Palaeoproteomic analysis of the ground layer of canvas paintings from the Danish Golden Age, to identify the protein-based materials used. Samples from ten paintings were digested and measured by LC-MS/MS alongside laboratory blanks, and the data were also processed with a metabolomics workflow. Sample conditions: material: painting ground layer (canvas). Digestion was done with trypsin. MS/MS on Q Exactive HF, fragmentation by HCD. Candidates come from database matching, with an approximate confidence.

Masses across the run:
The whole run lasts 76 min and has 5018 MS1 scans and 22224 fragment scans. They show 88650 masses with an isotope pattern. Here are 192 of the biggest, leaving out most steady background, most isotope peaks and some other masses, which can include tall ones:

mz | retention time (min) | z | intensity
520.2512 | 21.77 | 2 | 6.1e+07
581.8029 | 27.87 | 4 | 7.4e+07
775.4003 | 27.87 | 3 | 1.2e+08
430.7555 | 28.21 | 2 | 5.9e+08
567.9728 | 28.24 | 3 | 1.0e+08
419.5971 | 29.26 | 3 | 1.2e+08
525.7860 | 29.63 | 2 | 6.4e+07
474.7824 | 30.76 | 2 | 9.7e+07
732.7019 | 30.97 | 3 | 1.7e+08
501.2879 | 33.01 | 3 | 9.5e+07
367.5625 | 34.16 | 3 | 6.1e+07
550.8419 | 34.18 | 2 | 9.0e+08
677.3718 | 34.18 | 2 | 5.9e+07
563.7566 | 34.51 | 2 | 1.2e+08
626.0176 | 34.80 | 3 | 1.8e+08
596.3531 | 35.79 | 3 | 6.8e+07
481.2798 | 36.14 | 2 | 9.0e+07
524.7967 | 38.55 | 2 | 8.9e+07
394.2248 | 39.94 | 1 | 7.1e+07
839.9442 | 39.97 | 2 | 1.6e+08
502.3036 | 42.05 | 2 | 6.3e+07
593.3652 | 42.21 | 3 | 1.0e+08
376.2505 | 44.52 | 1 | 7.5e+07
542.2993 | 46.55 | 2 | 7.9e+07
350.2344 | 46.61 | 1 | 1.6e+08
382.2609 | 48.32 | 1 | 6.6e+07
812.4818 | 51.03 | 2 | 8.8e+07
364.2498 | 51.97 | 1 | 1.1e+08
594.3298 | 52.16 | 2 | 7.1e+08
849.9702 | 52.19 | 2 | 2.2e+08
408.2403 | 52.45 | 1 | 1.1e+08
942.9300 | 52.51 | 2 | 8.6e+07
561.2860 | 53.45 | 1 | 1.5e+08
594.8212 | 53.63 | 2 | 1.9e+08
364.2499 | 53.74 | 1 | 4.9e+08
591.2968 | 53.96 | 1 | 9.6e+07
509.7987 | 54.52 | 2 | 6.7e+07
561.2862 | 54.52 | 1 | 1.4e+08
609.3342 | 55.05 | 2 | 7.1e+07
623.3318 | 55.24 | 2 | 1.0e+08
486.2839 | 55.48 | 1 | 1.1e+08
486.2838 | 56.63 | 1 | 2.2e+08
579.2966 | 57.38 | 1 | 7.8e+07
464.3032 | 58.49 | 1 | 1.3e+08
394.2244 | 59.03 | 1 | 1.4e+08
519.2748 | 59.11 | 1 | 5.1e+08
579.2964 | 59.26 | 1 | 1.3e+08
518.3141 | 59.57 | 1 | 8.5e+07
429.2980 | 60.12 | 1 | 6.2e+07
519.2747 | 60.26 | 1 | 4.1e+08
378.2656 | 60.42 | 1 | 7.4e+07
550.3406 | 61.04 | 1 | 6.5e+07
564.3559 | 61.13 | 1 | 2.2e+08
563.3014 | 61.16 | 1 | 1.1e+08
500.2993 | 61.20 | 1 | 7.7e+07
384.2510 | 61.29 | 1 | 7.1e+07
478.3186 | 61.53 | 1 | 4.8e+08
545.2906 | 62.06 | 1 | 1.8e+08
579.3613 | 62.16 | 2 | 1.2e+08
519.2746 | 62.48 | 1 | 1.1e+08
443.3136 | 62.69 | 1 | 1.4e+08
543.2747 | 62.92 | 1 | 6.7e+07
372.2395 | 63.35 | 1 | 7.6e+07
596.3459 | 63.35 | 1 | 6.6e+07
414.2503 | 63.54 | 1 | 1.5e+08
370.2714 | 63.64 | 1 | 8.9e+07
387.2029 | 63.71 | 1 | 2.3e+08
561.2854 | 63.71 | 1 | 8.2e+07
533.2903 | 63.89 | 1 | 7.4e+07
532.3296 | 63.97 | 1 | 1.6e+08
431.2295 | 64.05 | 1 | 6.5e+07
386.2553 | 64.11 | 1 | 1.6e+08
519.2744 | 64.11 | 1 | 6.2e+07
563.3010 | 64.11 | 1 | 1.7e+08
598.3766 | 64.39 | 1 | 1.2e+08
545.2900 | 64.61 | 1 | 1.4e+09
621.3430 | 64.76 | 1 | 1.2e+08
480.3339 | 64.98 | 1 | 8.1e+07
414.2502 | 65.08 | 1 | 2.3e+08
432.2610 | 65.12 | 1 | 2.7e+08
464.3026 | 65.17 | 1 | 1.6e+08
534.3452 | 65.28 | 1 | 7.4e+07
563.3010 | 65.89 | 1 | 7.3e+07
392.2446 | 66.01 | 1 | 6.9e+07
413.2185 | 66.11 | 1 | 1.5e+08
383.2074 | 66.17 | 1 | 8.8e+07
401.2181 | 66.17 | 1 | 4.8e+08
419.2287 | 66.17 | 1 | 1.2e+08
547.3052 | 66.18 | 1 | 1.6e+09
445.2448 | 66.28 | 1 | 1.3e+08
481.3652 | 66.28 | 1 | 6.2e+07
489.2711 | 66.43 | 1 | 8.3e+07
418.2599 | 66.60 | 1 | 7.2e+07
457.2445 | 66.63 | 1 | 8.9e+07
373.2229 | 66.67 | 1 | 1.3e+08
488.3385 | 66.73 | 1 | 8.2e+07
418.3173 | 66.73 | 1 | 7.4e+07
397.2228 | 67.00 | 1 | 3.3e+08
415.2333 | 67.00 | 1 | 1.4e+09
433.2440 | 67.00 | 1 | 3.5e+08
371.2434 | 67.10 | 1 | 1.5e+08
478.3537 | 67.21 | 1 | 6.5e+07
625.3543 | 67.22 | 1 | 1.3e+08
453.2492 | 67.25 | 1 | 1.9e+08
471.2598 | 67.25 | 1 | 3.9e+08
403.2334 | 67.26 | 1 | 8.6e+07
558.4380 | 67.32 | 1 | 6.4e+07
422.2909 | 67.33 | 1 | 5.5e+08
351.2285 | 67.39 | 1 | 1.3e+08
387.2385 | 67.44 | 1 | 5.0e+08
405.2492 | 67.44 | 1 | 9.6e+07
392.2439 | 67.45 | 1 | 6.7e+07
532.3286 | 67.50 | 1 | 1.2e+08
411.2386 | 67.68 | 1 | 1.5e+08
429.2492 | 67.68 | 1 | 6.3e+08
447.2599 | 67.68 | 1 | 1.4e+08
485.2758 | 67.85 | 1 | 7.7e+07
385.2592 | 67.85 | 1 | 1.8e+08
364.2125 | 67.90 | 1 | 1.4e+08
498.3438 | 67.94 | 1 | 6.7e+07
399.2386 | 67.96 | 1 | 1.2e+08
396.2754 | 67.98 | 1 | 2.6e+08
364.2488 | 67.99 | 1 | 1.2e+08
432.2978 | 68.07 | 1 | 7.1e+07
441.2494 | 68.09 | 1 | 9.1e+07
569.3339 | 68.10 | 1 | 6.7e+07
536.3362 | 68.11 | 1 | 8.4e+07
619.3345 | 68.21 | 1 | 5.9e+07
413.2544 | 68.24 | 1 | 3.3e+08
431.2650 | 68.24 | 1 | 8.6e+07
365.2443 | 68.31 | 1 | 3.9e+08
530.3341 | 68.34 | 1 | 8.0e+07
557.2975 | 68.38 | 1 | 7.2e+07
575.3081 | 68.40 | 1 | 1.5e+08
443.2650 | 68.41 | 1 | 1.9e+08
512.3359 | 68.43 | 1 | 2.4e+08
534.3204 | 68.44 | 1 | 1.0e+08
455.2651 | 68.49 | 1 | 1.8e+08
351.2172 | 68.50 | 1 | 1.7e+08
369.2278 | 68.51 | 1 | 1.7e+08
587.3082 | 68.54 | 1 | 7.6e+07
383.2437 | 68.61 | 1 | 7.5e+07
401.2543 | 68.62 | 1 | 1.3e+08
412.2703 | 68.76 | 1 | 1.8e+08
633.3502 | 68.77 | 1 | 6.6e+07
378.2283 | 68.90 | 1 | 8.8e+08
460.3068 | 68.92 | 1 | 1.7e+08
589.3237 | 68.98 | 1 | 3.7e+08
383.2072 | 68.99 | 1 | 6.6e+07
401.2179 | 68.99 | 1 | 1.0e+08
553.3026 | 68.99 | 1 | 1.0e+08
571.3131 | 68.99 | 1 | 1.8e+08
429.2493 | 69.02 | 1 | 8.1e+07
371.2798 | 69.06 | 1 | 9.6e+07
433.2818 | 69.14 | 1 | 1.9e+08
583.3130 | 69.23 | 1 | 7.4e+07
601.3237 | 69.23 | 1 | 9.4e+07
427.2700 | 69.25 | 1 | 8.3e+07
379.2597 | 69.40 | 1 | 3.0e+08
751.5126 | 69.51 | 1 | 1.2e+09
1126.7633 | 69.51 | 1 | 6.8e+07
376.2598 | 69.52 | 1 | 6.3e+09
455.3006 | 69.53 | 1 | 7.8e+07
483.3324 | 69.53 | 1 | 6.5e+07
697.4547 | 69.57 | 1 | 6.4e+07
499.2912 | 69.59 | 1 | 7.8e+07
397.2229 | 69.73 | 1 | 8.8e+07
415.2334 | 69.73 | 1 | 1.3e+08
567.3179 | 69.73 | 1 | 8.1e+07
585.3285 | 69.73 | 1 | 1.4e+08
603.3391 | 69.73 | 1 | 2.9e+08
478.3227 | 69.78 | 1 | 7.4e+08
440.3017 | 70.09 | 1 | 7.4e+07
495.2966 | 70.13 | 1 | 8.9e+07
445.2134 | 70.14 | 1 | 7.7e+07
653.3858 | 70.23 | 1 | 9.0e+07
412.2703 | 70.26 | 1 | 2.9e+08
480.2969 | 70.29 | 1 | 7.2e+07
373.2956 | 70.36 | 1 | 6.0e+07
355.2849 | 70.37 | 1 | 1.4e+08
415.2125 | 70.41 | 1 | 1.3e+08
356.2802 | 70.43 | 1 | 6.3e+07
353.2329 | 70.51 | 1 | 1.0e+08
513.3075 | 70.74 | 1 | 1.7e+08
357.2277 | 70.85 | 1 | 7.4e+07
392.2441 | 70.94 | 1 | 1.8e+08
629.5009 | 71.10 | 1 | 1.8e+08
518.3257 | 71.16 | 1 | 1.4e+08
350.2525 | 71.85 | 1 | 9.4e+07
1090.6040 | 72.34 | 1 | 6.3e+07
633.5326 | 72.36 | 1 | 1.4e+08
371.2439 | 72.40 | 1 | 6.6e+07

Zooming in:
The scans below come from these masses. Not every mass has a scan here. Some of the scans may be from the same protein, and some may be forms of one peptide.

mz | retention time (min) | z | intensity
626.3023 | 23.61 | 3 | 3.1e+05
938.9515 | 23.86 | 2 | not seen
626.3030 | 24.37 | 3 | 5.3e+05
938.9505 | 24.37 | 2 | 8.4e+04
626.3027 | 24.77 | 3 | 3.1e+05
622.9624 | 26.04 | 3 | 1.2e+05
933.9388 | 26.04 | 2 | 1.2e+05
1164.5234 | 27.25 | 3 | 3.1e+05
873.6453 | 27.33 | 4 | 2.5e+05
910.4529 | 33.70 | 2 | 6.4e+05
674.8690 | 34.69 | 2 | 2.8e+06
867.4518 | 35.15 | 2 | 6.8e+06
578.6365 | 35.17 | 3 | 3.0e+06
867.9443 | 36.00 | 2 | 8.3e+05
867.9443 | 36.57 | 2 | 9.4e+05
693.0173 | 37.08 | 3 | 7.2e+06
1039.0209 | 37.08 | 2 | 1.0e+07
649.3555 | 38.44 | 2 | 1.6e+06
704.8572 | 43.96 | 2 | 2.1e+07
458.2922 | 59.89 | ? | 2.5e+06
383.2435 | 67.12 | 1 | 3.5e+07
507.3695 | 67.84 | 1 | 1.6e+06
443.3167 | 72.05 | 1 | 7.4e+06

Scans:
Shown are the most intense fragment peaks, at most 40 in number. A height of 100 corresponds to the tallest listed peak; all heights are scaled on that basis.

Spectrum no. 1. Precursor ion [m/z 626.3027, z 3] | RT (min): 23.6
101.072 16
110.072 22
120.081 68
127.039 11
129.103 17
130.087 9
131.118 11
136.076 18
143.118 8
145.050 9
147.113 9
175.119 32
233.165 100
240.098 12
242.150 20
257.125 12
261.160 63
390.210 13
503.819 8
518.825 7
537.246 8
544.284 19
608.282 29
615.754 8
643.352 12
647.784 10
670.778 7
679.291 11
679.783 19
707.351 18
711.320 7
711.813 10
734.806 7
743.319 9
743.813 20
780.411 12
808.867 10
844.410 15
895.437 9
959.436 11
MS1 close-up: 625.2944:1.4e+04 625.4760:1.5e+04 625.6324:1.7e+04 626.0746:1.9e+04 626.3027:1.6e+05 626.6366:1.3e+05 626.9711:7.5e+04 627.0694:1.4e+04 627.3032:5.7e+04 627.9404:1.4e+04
Matches:
* IFLQQQC(cam)N(deam)HVAM(ox)SQR (0.85)
* IFLQQ(deam)QC(cam)NHVAM(ox)SQR (0.05)
These differ only in where the modification sits.
Assigned peaks (first sequence): 175.119 [y1+], 390.210 [y3+], 537.246 [y4+], 608.282 [y5+], 707.351 [y6+], 844.410 [y7+], 959.436 [y8+], 808.867 [y13++], 261.160 [b2+], 544.284 [y5-CH4SO+], 643.352 [y6-CH4SO+], 780.411 [y7-CH4SO+], 895.437 [y8-CH4SO+], 615.754 [y10-NH3++], 679.291 [y11-H2O++], 679.783 [y11-NH3++], 743.319 [y12-H2O++], 743.813 [y12-NH3++], 233.165 [a2+], 242.150 [int(LQ)], 257.125 [int(QQ)], 101.072 [Imm-Q], 110.072 [Imm-H], 120.081 [Imm-F]

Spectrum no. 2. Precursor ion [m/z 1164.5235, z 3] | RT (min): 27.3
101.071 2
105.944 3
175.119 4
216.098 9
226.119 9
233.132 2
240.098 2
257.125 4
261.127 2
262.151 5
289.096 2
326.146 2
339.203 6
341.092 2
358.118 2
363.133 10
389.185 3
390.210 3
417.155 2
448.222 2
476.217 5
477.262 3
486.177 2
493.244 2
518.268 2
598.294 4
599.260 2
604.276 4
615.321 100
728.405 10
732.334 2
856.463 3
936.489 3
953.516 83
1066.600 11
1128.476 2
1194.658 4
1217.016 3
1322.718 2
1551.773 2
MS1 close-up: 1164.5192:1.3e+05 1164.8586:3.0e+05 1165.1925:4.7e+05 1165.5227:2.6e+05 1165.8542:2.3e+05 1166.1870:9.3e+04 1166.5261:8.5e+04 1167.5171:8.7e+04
Matches:
* SQM(ox)LQQSSC(cam)HMMQQQC(cam)C(cam)QQLPQIPQQSR (0.99)
Assigned peaks: 175.119 [y1+], 262.151 [y2+], 390.210 [y3+], 518.268 [y4+], 615.321 [y5+], 728.405 [y6+], 856.463 [y7+], 953.516 [y8+], 477.262 [y8++], 1066.600 [y9+], 1194.658 [y10+], 1322.718 [y11+], 216.098 [b2+], 363.133 [b3+], 476.217 [b4+], 604.276 [b5+], 732.334 [b6+], 598.294 [y5-NH3+], 936.489 [y8-NH3+], 448.222 [a4+], 226.119 [int(PQ)], 233.132 [int(M(ox)L-CO)], 257.125 [int(QQ)], 261.127 [int(M(ox)L)], 289.096 [int(QC(cam))], 339.203 [int(QLP)], 389.185 [int(QM(ox)L)], 417.155 [int(QQC(cam))], 101.071 [Imm-Q]

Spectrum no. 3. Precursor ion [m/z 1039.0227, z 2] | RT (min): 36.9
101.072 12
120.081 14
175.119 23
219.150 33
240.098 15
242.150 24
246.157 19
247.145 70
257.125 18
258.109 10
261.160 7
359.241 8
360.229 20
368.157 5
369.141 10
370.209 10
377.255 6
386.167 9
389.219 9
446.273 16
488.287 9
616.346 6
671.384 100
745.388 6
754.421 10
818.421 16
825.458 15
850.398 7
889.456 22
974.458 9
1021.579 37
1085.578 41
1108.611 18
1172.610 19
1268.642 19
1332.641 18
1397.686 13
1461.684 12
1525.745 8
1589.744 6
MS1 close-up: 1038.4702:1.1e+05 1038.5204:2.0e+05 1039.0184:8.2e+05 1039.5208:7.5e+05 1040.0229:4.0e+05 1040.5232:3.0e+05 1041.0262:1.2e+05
Matches:
* VFLQQQ(deam)C(cam)SPVAM(ox)PQSLAR (0.99)
Assigned peaks: 175.119 [y1+], 246.157 [y2+], 359.241 [y3+], 446.273 [y4+], 671.384 [y6+], 818.421 [y7+], 889.456 [y8+], 1085.578 [y10+], 1172.610 [y11+], 1332.641 [y12+], 1461.684 [y13+], 1589.744 [y14+], 247.145 [b2+], 360.229 [b3+], 488.287 [b4+], 616.346 [b5+], 745.388 [b6+], 754.421 [y7-CH4SO+], 825.458 [y8-CH4SO+], 1021.579 [y10-CH4SO+], 1108.611 [y11-CH4SO+], 1268.642 [y12-CH4SO+], 1397.686 [y13-CH4SO+], 1525.745 [y14-CH4SO+], 850.398 [y15-H2O++], 219.150 [a2+], 242.150 [int(LQ)], 257.125 [int(QQ)], 258.109 [int(QQ(deam))], 261.160 [int(FL)], 370.209 [int(LQQ)], 386.167 [int(QQQ(deam))], 389.219 [int(FLQ)], 101.072 [Imm-Q], 120.081 [Imm-F]

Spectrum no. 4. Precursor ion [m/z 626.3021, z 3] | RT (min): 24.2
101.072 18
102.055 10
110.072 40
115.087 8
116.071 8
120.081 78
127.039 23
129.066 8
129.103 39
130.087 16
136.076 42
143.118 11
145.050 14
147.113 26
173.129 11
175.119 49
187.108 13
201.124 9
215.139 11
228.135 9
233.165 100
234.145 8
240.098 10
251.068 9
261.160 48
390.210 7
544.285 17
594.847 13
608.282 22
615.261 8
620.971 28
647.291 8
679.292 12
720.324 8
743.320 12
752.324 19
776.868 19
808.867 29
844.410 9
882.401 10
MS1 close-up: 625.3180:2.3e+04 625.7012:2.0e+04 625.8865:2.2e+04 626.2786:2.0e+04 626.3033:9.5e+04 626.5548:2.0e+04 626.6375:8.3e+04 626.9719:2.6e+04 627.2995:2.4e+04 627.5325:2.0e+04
Matches:
* IFLQQ(deam)QC(cam)NHVAM(ox)SQR (0.25)
* IFLQQQ(deam)C(cam)NHVAM(ox)SQR (0.25)
* IFLQ(deam)QQC(cam)NHVAM(ox)SQR (0.25)
* IFLQQQC(cam)N(deam)HVAM(ox)SQR (0.20)
These differ only in where the modification sits.
Assigned peaks (first sequence): 175.119 [y1+], 390.210 [y3+], 608.282 [y5+], 844.410 [y7+], 752.324 [y12++], 808.867 [y13++], 882.401 [y14++], 261.160 [b2+], 544.285 [y5-CH4SO+], 615.261 [y10-NH3++], 679.292 [y11-H2O++], 720.324 [y12-CH4SO++], 743.320 [y12-H2O++], 776.868 [y13-CH4SO++], 233.165 [a2+], 101.072 [Imm-Q], 110.072 [Imm-H], 120.081 [Imm-F]

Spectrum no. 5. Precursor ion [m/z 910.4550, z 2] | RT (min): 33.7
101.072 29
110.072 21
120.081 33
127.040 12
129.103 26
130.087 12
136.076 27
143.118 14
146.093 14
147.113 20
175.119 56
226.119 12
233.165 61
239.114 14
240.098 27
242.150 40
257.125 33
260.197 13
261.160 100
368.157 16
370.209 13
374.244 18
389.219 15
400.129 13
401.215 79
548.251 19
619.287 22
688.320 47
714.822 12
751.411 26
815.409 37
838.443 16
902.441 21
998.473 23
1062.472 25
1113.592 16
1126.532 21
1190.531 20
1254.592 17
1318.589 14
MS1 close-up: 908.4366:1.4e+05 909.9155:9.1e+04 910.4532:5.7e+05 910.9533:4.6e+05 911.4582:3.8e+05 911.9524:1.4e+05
Matches:
* LFLQQQC(cam)SPVAM(ox)PQ(deam)R (0.98)
Assigned peaks: 175.119 [y1+], 401.215 [y3+], 548.251 [y4+], 619.287 [y5+], 815.409 [y7+], 902.441 [y8+], 1062.472 [y9+], 1190.531 [y10+], 1318.589 [y11+], 261.160 [b2+], 374.244 [b3+], 751.411 [y7-CH4SO+], 838.443 [y8-CH4SO+], 998.473 [y9-CH4SO+], 1126.532 [y10-CH4SO+], 1254.592 [y11-CH4SO+], 714.822 [y12-H2O++], 233.165 [a2+], 242.150 [int(LQ)], 257.125 [int(QQ)], 370.209 [int(LQQ)], 389.219 [int(FLQ)], 101.072 [Imm-Q], 120.081 [Imm-F]

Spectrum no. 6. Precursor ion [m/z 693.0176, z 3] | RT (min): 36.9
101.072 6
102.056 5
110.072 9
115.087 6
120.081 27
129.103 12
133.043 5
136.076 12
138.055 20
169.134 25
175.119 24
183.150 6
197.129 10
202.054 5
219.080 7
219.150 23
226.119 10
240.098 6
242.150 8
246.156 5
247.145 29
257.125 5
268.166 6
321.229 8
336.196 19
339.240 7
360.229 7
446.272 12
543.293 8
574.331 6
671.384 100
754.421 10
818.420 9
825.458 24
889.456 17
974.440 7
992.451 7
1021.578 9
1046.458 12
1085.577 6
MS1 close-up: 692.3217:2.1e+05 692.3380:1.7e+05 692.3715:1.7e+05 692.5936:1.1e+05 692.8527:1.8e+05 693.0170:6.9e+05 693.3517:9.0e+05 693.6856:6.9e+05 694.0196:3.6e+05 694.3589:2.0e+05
Matches:
* VFLQQQ(deam)C(cam)SPVAM(ox)PQSLAR (0.35)
* VFLQQ(deam)QC(cam)SPVAM(ox)PQSLAR (0.30)
* VFLQ(deam)QQC(cam)SPVAM(ox)PQSLAR (0.30)
These differ only in where the modification sits.
Assigned peaks (first sequence): 175.119 [y1+], 246.156 [y2+], 446.272 [y4+], 574.331 [y5+], 671.384 [y6+], 336.196 [y6++], 818.420 [y7+], 889.456 [y8+], 1085.577 [y10+], 543.293 [y10++], 247.145 [b2+], 360.229 [b3+], 992.451 [b8+], 754.421 [y7-CH4SO+], 825.458 [y8-CH4SO+], 1021.578 [y10-CH4SO+], 974.440 [b8-H2O+], 219.150 [a2+], 169.134 [int(PV-CO)], 197.129 [int(PV)], 219.080 [int(AM(ox))], 226.119 [int(PQ)], 242.150 [int(LQ)], 257.125 [int(QQ)], 268.166 [int(PVA)], 101.072 [Imm-Q], 120.081 [Imm-F], 133.043 [Imm-C(cam)]

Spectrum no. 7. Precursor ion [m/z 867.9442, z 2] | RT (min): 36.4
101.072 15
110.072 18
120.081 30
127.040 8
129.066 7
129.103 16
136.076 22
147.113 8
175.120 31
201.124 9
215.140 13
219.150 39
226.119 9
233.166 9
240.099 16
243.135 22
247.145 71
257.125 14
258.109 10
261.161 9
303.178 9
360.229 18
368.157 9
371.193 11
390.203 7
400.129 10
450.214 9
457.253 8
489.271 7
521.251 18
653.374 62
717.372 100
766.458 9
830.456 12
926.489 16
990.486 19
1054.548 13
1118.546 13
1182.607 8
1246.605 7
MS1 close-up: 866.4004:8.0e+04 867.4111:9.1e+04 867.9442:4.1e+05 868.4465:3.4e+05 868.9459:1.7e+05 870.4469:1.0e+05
Matches:
* VFLQ(deam)QQC(cam)IPVAM(ox)QR (0.98)
Assigned peaks: 175.120 [y1+], 303.178 [y2+], 450.214 [y3+], 521.251 [y4+], 717.372 [y6+], 830.456 [y7+], 990.486 [y8+], 1118.546 [y9+], 1246.605 [y10+], 247.145 [b2+], 360.229 [b3+], 489.271 [b4+], 457.253 [y4-CH4SO+], 653.374 [y6-CH4SO+], 766.458 [y7-CH4SO+], 926.489 [y8-CH4SO+], 1054.548 [y9-CH4SO+], 1182.607 [y10-CH4SO+], 219.150 [a2+], 215.140 [int(LQ(deam)-CO)], 233.166 [int(FL-CO)], 243.135 [int(LQ(deam))], 257.125 [int(QQ)], 258.109 [int(Q(deam)Q)], 261.161 [int(FL)], 371.193 [int(LQ(deam)Q)], 390.203 [int(FLQ(deam))], 101.072 [Imm-Q], 120.081 [Imm-F]

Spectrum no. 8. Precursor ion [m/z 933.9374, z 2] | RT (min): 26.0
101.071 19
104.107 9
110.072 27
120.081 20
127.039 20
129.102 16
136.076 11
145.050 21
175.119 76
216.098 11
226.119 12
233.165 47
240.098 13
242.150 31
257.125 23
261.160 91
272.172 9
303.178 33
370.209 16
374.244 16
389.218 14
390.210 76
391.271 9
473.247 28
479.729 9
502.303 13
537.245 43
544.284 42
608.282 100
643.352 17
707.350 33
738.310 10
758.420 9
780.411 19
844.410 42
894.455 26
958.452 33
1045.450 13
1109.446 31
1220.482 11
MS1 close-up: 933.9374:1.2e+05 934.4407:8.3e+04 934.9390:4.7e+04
Compared with scan 1, this peptide measures about 10.03 Da lighter. Shared peaks include that scan's b2+, y1+, y3+, y4+, y5+, y6+ and y7+.
Matches:
* IFLQQQC(triox)NHVAM(ox)SQR (0.90)
Assigned peaks: 175.119 [y1+], 303.178 [y2+], 390.210 [y3+], 537.245 [y4+], 608.282 [y5+], 707.350 [y6+], 844.410 [y7+], 958.452 [y8+], 479.729 [y8++], 1109.446 [y9+], 261.160 [b2+], 374.244 [b3+], 502.303 [b4+], 758.420 [b6+], 473.247 [y4-CH4SO+], 544.284 [y5-CH4SO+], 643.352 [y6-CH4SO+], 780.411 [y7-CH4SO+], 894.455 [y8-CH4SO+], 1045.450 [y9-CH4SO+], 1220.482 [y10-NH3+], 738.310 [y12-H2O++], 233.165 [a2+], 216.098 [int(SQ)], 242.150 [int(LQ)], 257.125 [int(QQ)], 370.209 [int(LQQ)], 389.218 [int(FLQ)], 101.071 [Imm-Q], 110.072 [Imm-H], 120.081 [Imm-F]

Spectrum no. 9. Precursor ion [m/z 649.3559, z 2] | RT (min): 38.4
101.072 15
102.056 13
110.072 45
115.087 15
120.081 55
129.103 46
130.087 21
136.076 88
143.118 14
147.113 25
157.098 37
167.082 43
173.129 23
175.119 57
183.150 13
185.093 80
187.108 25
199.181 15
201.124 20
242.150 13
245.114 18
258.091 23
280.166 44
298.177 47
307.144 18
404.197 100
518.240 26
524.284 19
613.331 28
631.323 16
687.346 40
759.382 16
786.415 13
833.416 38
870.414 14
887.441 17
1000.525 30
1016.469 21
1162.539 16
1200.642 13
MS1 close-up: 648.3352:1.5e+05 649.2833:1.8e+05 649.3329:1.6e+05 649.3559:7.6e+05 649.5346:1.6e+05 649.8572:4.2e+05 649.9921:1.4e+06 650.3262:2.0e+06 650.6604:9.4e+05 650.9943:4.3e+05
Matches:
* PSILQQLNPC(cam)K (0.99)
Assigned peaks: 147.113 [y1+], 307.144 [y2+], 404.197 [y3+], 518.240 [y4+], 631.323 [y5+], 759.382 [y6+], 887.441 [y7+], 1000.525 [y8+], 1200.642 [y10+], 185.093 [b2+], 298.177 [b3+], 129.103 [y1-H2O+], 130.087 [y1-NH3+], 870.414 [y7-NH3+], 167.082 [b2-H2O+], 280.166 [b3-H2O+], 157.098 [a2+], 173.129 [int(SI-CO)], 201.124 [int(SI)], 242.150 [int(LQ)], 258.091 [int(PC(cam))], 101.072 [Imm-Q]

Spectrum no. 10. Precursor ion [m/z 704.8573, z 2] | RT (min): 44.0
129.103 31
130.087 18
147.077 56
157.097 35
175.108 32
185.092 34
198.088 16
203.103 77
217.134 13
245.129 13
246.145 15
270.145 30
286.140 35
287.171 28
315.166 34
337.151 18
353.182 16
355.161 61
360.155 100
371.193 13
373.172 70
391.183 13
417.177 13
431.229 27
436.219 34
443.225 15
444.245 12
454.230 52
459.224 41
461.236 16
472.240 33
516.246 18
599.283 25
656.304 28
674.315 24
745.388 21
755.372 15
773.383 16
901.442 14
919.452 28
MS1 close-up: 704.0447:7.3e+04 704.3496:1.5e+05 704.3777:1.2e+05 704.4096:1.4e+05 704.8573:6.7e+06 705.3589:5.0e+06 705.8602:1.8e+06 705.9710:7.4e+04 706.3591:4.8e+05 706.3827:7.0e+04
Matches:
* TTTSVPFDVGTGVGA (0.90)
Assigned peaks: 147.077 [y2+], 246.145 [y3+], 461.236 [y6+], 919.452 [y10+], 203.103 [b2+], 391.183 [b4+], 443.225 [y6-H2O+], 901.442 [y10-H2O+], 185.092 [b2-H2O+], 286.140 [b3-H2O+], 373.172 [b4-H2O+], 472.240 [b5-H2O+], 175.108 [a2+], 315.166 [int(VGTG)], 360.155 [int(PFD)], 431.229 [int(SVPF)], 459.224 [int(VPFD)], 516.246 [int(PFDVG)]

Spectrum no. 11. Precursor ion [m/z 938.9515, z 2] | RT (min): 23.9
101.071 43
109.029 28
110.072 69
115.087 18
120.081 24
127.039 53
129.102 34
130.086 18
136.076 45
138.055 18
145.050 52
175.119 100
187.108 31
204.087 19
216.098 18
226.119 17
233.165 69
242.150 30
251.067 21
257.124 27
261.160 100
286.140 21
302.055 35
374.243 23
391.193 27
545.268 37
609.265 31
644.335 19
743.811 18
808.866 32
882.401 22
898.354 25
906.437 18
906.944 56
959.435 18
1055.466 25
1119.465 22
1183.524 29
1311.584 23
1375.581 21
The same neutral mass as scan 1, at another charge and at about the same time. A modification may sit on another residue here, which would move the fragments between the two sites. Shared peaks include that scan's b2+, y1+, y8+ and y13++.
Matches:
* IFLQQQC(cam)NHVAM(ox)SQ(deam)R (0.95)
Assigned peaks: 175.119 [y1+], 391.193 [y3+], 609.265 [y5+], 959.435 [y8+], 1119.465 [y9+], 1375.581 [y11+], 808.866 [y13++], 882.401 [y14++], 261.160 [b2+], 374.243 [b3+], 545.268 [y5-CH4SO+], 644.335 [y6-CH4SO+], 1055.466 [y9-CH4SO+], 1183.524 [y10-CH4SO+], 1311.584 [y11-CH4SO+], 743.811 [y12-NH3++], 233.165 [a2+], 906.944 [precursor-CH4SO++], 242.150 [int(LQ)], 257.124 [int(QQ)], 101.071 [Imm-Q], 110.072 [Imm-H], 120.081 [Imm-F]

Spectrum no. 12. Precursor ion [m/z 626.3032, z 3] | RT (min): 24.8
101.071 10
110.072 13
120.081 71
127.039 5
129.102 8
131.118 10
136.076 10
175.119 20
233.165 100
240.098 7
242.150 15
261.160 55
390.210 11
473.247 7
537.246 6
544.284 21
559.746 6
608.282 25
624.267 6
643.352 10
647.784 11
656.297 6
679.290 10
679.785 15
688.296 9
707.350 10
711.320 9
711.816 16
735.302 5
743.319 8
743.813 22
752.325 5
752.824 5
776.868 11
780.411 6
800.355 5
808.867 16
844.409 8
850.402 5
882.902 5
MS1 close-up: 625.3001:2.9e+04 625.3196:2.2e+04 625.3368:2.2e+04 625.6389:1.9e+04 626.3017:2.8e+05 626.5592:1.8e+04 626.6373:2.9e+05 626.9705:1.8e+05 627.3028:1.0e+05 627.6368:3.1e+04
The same neutral mass as scan 11, in a different charge state. A modification may sit on another residue here, which would move the fragments between the two sites. The peaks in common include scan 11's b2+, y1+ and y13++.
Matches:
* IFLQQQ(deam)C(cam)NHVAM(ox)SQR (0.85)
* IFLQQ(deam)QC(cam)NHVAM(ox)SQR (0.05)
* IFLQQQC(cam)N(deam)HVAM(ox)SQR (0.05)
These differ only in where the modification sits.
Assigned peaks (first sequence): 175.119 [y1+], 390.210 [y3+], 537.246 [y4+], 608.282 [y5+], 707.350 [y6+], 844.409 [y7+], 559.746 [y9++], 624.267 [y10++], 688.296 [y11++], 752.325 [y12++], 808.867 [y13++], 261.160 [b2+], 473.247 [y4-CH4SO+], 544.284 [y5-CH4SO+], 643.352 [y6-CH4SO+], 780.411 [y7-CH4SO+], 656.297 [y11-CH4SO++], 679.290 [y11-H2O++], 679.785 [y11-NH3++], 743.319 [y12-H2O++], 743.813 [y12-NH3++], 776.868 [y13-CH4SO++], 800.355 [y13-NH3++], 233.165 [a2+], 242.150 [int(LQ)], 101.071 [Imm-Q], 110.072 [Imm-H], 120.081 [Imm-F], 752.824 [y12++ M+1]

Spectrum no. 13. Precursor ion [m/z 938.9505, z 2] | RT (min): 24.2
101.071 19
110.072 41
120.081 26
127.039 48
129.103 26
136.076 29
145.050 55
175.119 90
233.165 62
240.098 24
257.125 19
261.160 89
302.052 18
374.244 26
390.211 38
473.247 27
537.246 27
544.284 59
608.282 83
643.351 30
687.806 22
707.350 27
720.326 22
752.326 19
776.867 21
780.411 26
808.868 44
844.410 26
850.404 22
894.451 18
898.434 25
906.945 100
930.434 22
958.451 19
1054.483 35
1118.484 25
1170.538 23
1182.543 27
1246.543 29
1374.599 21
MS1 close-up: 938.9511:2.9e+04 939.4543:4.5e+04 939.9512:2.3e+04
Same neutral mass as scan 1, in a different charge state. A modification may sit on another residue here, which would move the fragments between the two sites. The peaks in common include scan 1's b2+, y1+, y3+, y4+, y5+, y6+, y7+ and y13++.
Matches:
* IFLQ(deam)QQC(cam)NHVAM(ox)SQR (0.99)
Assigned peaks: 175.119 [y1+], 390.211 [y3+], 537.246 [y4+], 608.282 [y5+], 707.350 [y6+], 844.410 [y7+], 958.451 [y8+], 1118.484 [y9+], 1246.543 [y10+], 1374.599 [y11+], 687.806 [y11++], 752.326 [y12++], 808.868 [y13++], 261.160 [b2+], 374.244 [b3+], 1170.538 [b9+], 473.247 [y4-CH4SO+], 544.284 [y5-CH4SO+], 643.351 [y6-CH4SO+], 780.411 [y7-CH4SO+], 894.451 [y8-CH4SO+], 1054.483 [y9-CH4SO+], 1182.543 [y10-CH4SO+], 720.326 [y12-CH4SO++], 776.867 [y13-CH4SO++], 233.165 [a2+], 906.945 [precursor-CH4SO++], 930.434 [precursor-NH3++], 257.125 [int(QQ)], 101.071 [Imm-Q], 110.072 [Imm-H], 120.081 [Imm-F]

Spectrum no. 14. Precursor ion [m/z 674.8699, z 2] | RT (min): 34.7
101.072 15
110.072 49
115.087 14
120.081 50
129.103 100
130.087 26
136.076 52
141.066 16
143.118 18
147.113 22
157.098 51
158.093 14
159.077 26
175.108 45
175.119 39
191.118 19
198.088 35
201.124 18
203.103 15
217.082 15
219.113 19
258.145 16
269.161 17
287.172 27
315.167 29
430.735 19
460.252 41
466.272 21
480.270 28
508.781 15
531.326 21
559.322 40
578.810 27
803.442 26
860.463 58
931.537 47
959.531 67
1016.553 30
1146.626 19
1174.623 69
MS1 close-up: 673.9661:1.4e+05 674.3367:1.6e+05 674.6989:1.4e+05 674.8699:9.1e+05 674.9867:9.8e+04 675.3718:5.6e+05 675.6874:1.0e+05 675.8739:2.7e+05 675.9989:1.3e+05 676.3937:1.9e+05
Matches:
* TTTRVPFGVGTGVG (0.99)
Assigned peaks: 175.108 [y2+], 1146.626 [y12+], 203.103 [b2+], 460.252 [b4+], 559.322 [b5+], 803.442 [b7+], 860.463 [b8+], 430.735 [b8++], 959.531 [b9+], 480.270 [b9++], 1016.553 [b10+], 508.781 [b10++], 1174.623 [b12+], 157.098 [y2-H2O+], 315.167 [y4-H2O+], 578.810 [b12-H2O++], 531.326 [a5+], 931.537 [a9+], 141.066 [int(GT-H2O)], 159.077 [int(GT)], 258.145 [int(VGT)], 120.081 [Imm-F]

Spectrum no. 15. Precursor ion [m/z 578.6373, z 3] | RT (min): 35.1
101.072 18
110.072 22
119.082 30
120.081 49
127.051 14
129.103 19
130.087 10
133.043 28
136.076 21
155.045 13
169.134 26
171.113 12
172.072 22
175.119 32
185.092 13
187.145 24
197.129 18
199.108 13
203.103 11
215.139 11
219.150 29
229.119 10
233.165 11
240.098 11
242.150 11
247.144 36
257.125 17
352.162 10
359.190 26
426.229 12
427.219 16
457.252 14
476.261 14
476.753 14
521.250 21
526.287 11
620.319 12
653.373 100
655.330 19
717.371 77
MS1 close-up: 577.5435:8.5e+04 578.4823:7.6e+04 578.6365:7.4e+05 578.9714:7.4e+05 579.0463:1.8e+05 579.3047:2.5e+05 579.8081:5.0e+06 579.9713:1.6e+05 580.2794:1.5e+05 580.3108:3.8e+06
Compared with scan 7, this peptide measures about 0.98 Da lighter. The peaks in common include scan 7's b2+, y1+, y4+ and y6+.
Matches:
* VFLQQQC(cam)IPVAM(ox)QR (0.90)
Assigned peaks: 175.119 [y1+], 521.250 [y4+], 620.319 [y5+], 717.371 [y6+], 359.190 [y6++], 247.144 [b2+], 457.252 [y4-CH4SO+], 653.373 [y6-CH4SO+], 219.150 [a2+], 101.072 [Imm-Q], 120.081 [Imm-F], 133.043 [Imm-C(cam)]

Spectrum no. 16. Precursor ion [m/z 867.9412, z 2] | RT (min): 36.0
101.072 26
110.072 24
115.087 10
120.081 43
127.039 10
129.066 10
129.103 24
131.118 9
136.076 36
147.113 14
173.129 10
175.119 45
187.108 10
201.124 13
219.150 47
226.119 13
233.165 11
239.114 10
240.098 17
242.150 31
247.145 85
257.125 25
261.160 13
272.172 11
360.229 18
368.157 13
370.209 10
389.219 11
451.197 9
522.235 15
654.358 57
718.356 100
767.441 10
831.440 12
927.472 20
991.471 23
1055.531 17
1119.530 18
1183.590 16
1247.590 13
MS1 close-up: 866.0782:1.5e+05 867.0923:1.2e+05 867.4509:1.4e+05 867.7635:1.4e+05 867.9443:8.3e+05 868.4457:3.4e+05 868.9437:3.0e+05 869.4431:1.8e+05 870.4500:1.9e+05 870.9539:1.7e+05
The same precursor as scan 7 and at about the same time. A modification may sit on another residue here, which would move the fragments between the two sites. The peaks in common include that scan's b2+, b3+ and y1+.
Matches:
* VFLQQQC(cam)IPVAM(ox)Q(deam)R (0.99)
Assigned peaks: 175.119 [y1+], 451.197 [y3+], 522.235 [y4+], 718.356 [y6+], 831.440 [y7+], 991.471 [y8+], 1119.530 [y9+], 1247.590 [y10+], 247.145 [b2+], 360.229 [b3+], 654.358 [y6-CH4SO+], 767.441 [y7-CH4SO+], 927.472 [y8-CH4SO+], 1055.531 [y9-CH4SO+], 1183.590 [y10-CH4SO+], 219.150 [a2+], 233.165 [int(FL-CO)], 242.150 [int(LQ)], 257.125 [int(QQ)], 261.160 [int(FL)], 370.209 [int(LQQ)], 389.219 [int(FLQ)], 101.072 [Imm-Q], 120.081 [Imm-F]

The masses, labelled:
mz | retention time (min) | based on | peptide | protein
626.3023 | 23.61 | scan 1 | IFLQQQC(cam)N(deam)HVAM(ox)SQR (site uncertain) | a variant or close relative of GluB3-1
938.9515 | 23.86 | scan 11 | IFLQQQC(cam)NHVAM(ox)SQ(deam)R | a variant or close relative of GluB3-1
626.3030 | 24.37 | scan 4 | IFLQQ(deam)QC(cam)NHVAM(ox)SQR (site uncertain) | a variant or close relative of GluB3-1
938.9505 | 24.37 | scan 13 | IFLQ(deam)QQC(cam)NHVAM(ox)SQR | a variant or close relative of GluB3-1
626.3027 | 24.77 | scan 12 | IFLQQQ(deam)C(cam)NHVAM(ox)SQR (site uncertain) | a variant or close relative of GluB3-1
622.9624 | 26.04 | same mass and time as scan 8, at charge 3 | IFLQQQC(triox)NHVAM(ox)SQR | a variant or close relative of GluB3-1
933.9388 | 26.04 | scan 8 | IFLQQQC(triox)NHVAM(ox)SQR | a variant or close relative of GluB3-1
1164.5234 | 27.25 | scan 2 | SQM(ox)LQQSSC(cam)HMMQQQC(cam)C(cam)QQLPQIPQQSR | a variant or close relative of GluB3-1
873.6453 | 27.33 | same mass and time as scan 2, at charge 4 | SQM(ox)LQQSSC(cam)HMMQQQC(cam)C(cam)QQLPQIPQQSR | a variant or close relative of GluB3-1
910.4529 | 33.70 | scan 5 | LFLQQQC(cam)SPVAM(ox)PQ(deam)R | a variant or close relative of GluB3-1
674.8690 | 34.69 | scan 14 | TTTRVPFGVGTGVG | a variant or close relative of GluB3-1
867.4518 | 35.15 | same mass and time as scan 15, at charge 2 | VFLQQQC(cam)IPVAM(ox)QR | a variant or close relative of GluB3-1
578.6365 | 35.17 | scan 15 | VFLQQQC(cam)IPVAM(ox)QR | a variant or close relative of GluB3-1
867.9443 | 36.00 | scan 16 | VFLQQQC(cam)IPVAM(ox)Q(deam)R | a variant or close relative of GluB3-1
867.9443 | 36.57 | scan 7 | VFLQ(deam)QQC(cam)IPVAM(ox)QR | a variant or close relative of GluB3-1
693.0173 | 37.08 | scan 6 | VFLQQQ(deam)C(cam)SPVAM(ox)PQSLAR (site uncertain) | GluB3-1
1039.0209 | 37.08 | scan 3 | VFLQQQ(deam)C(cam)SPVAM(ox)PQSLAR | GluB3-1
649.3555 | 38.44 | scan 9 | PSILQQLNPC(cam)K | GluB3-1
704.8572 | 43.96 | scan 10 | TTTSVPFDVGTGVGA | a variant or close relative of GluB3-1
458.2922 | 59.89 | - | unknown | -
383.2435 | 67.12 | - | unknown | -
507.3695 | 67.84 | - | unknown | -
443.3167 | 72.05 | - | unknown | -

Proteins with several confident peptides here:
- Scans 1, 2, 3, 4, 5, 6, 7, 8, 9, 10, 11, 12, 13, 14, 15 and 16: 8 peptides of Low molecular weight glutenin subunit (GluB3-1, B2Y2Q2, Triticum aestivum) or of its close relatives.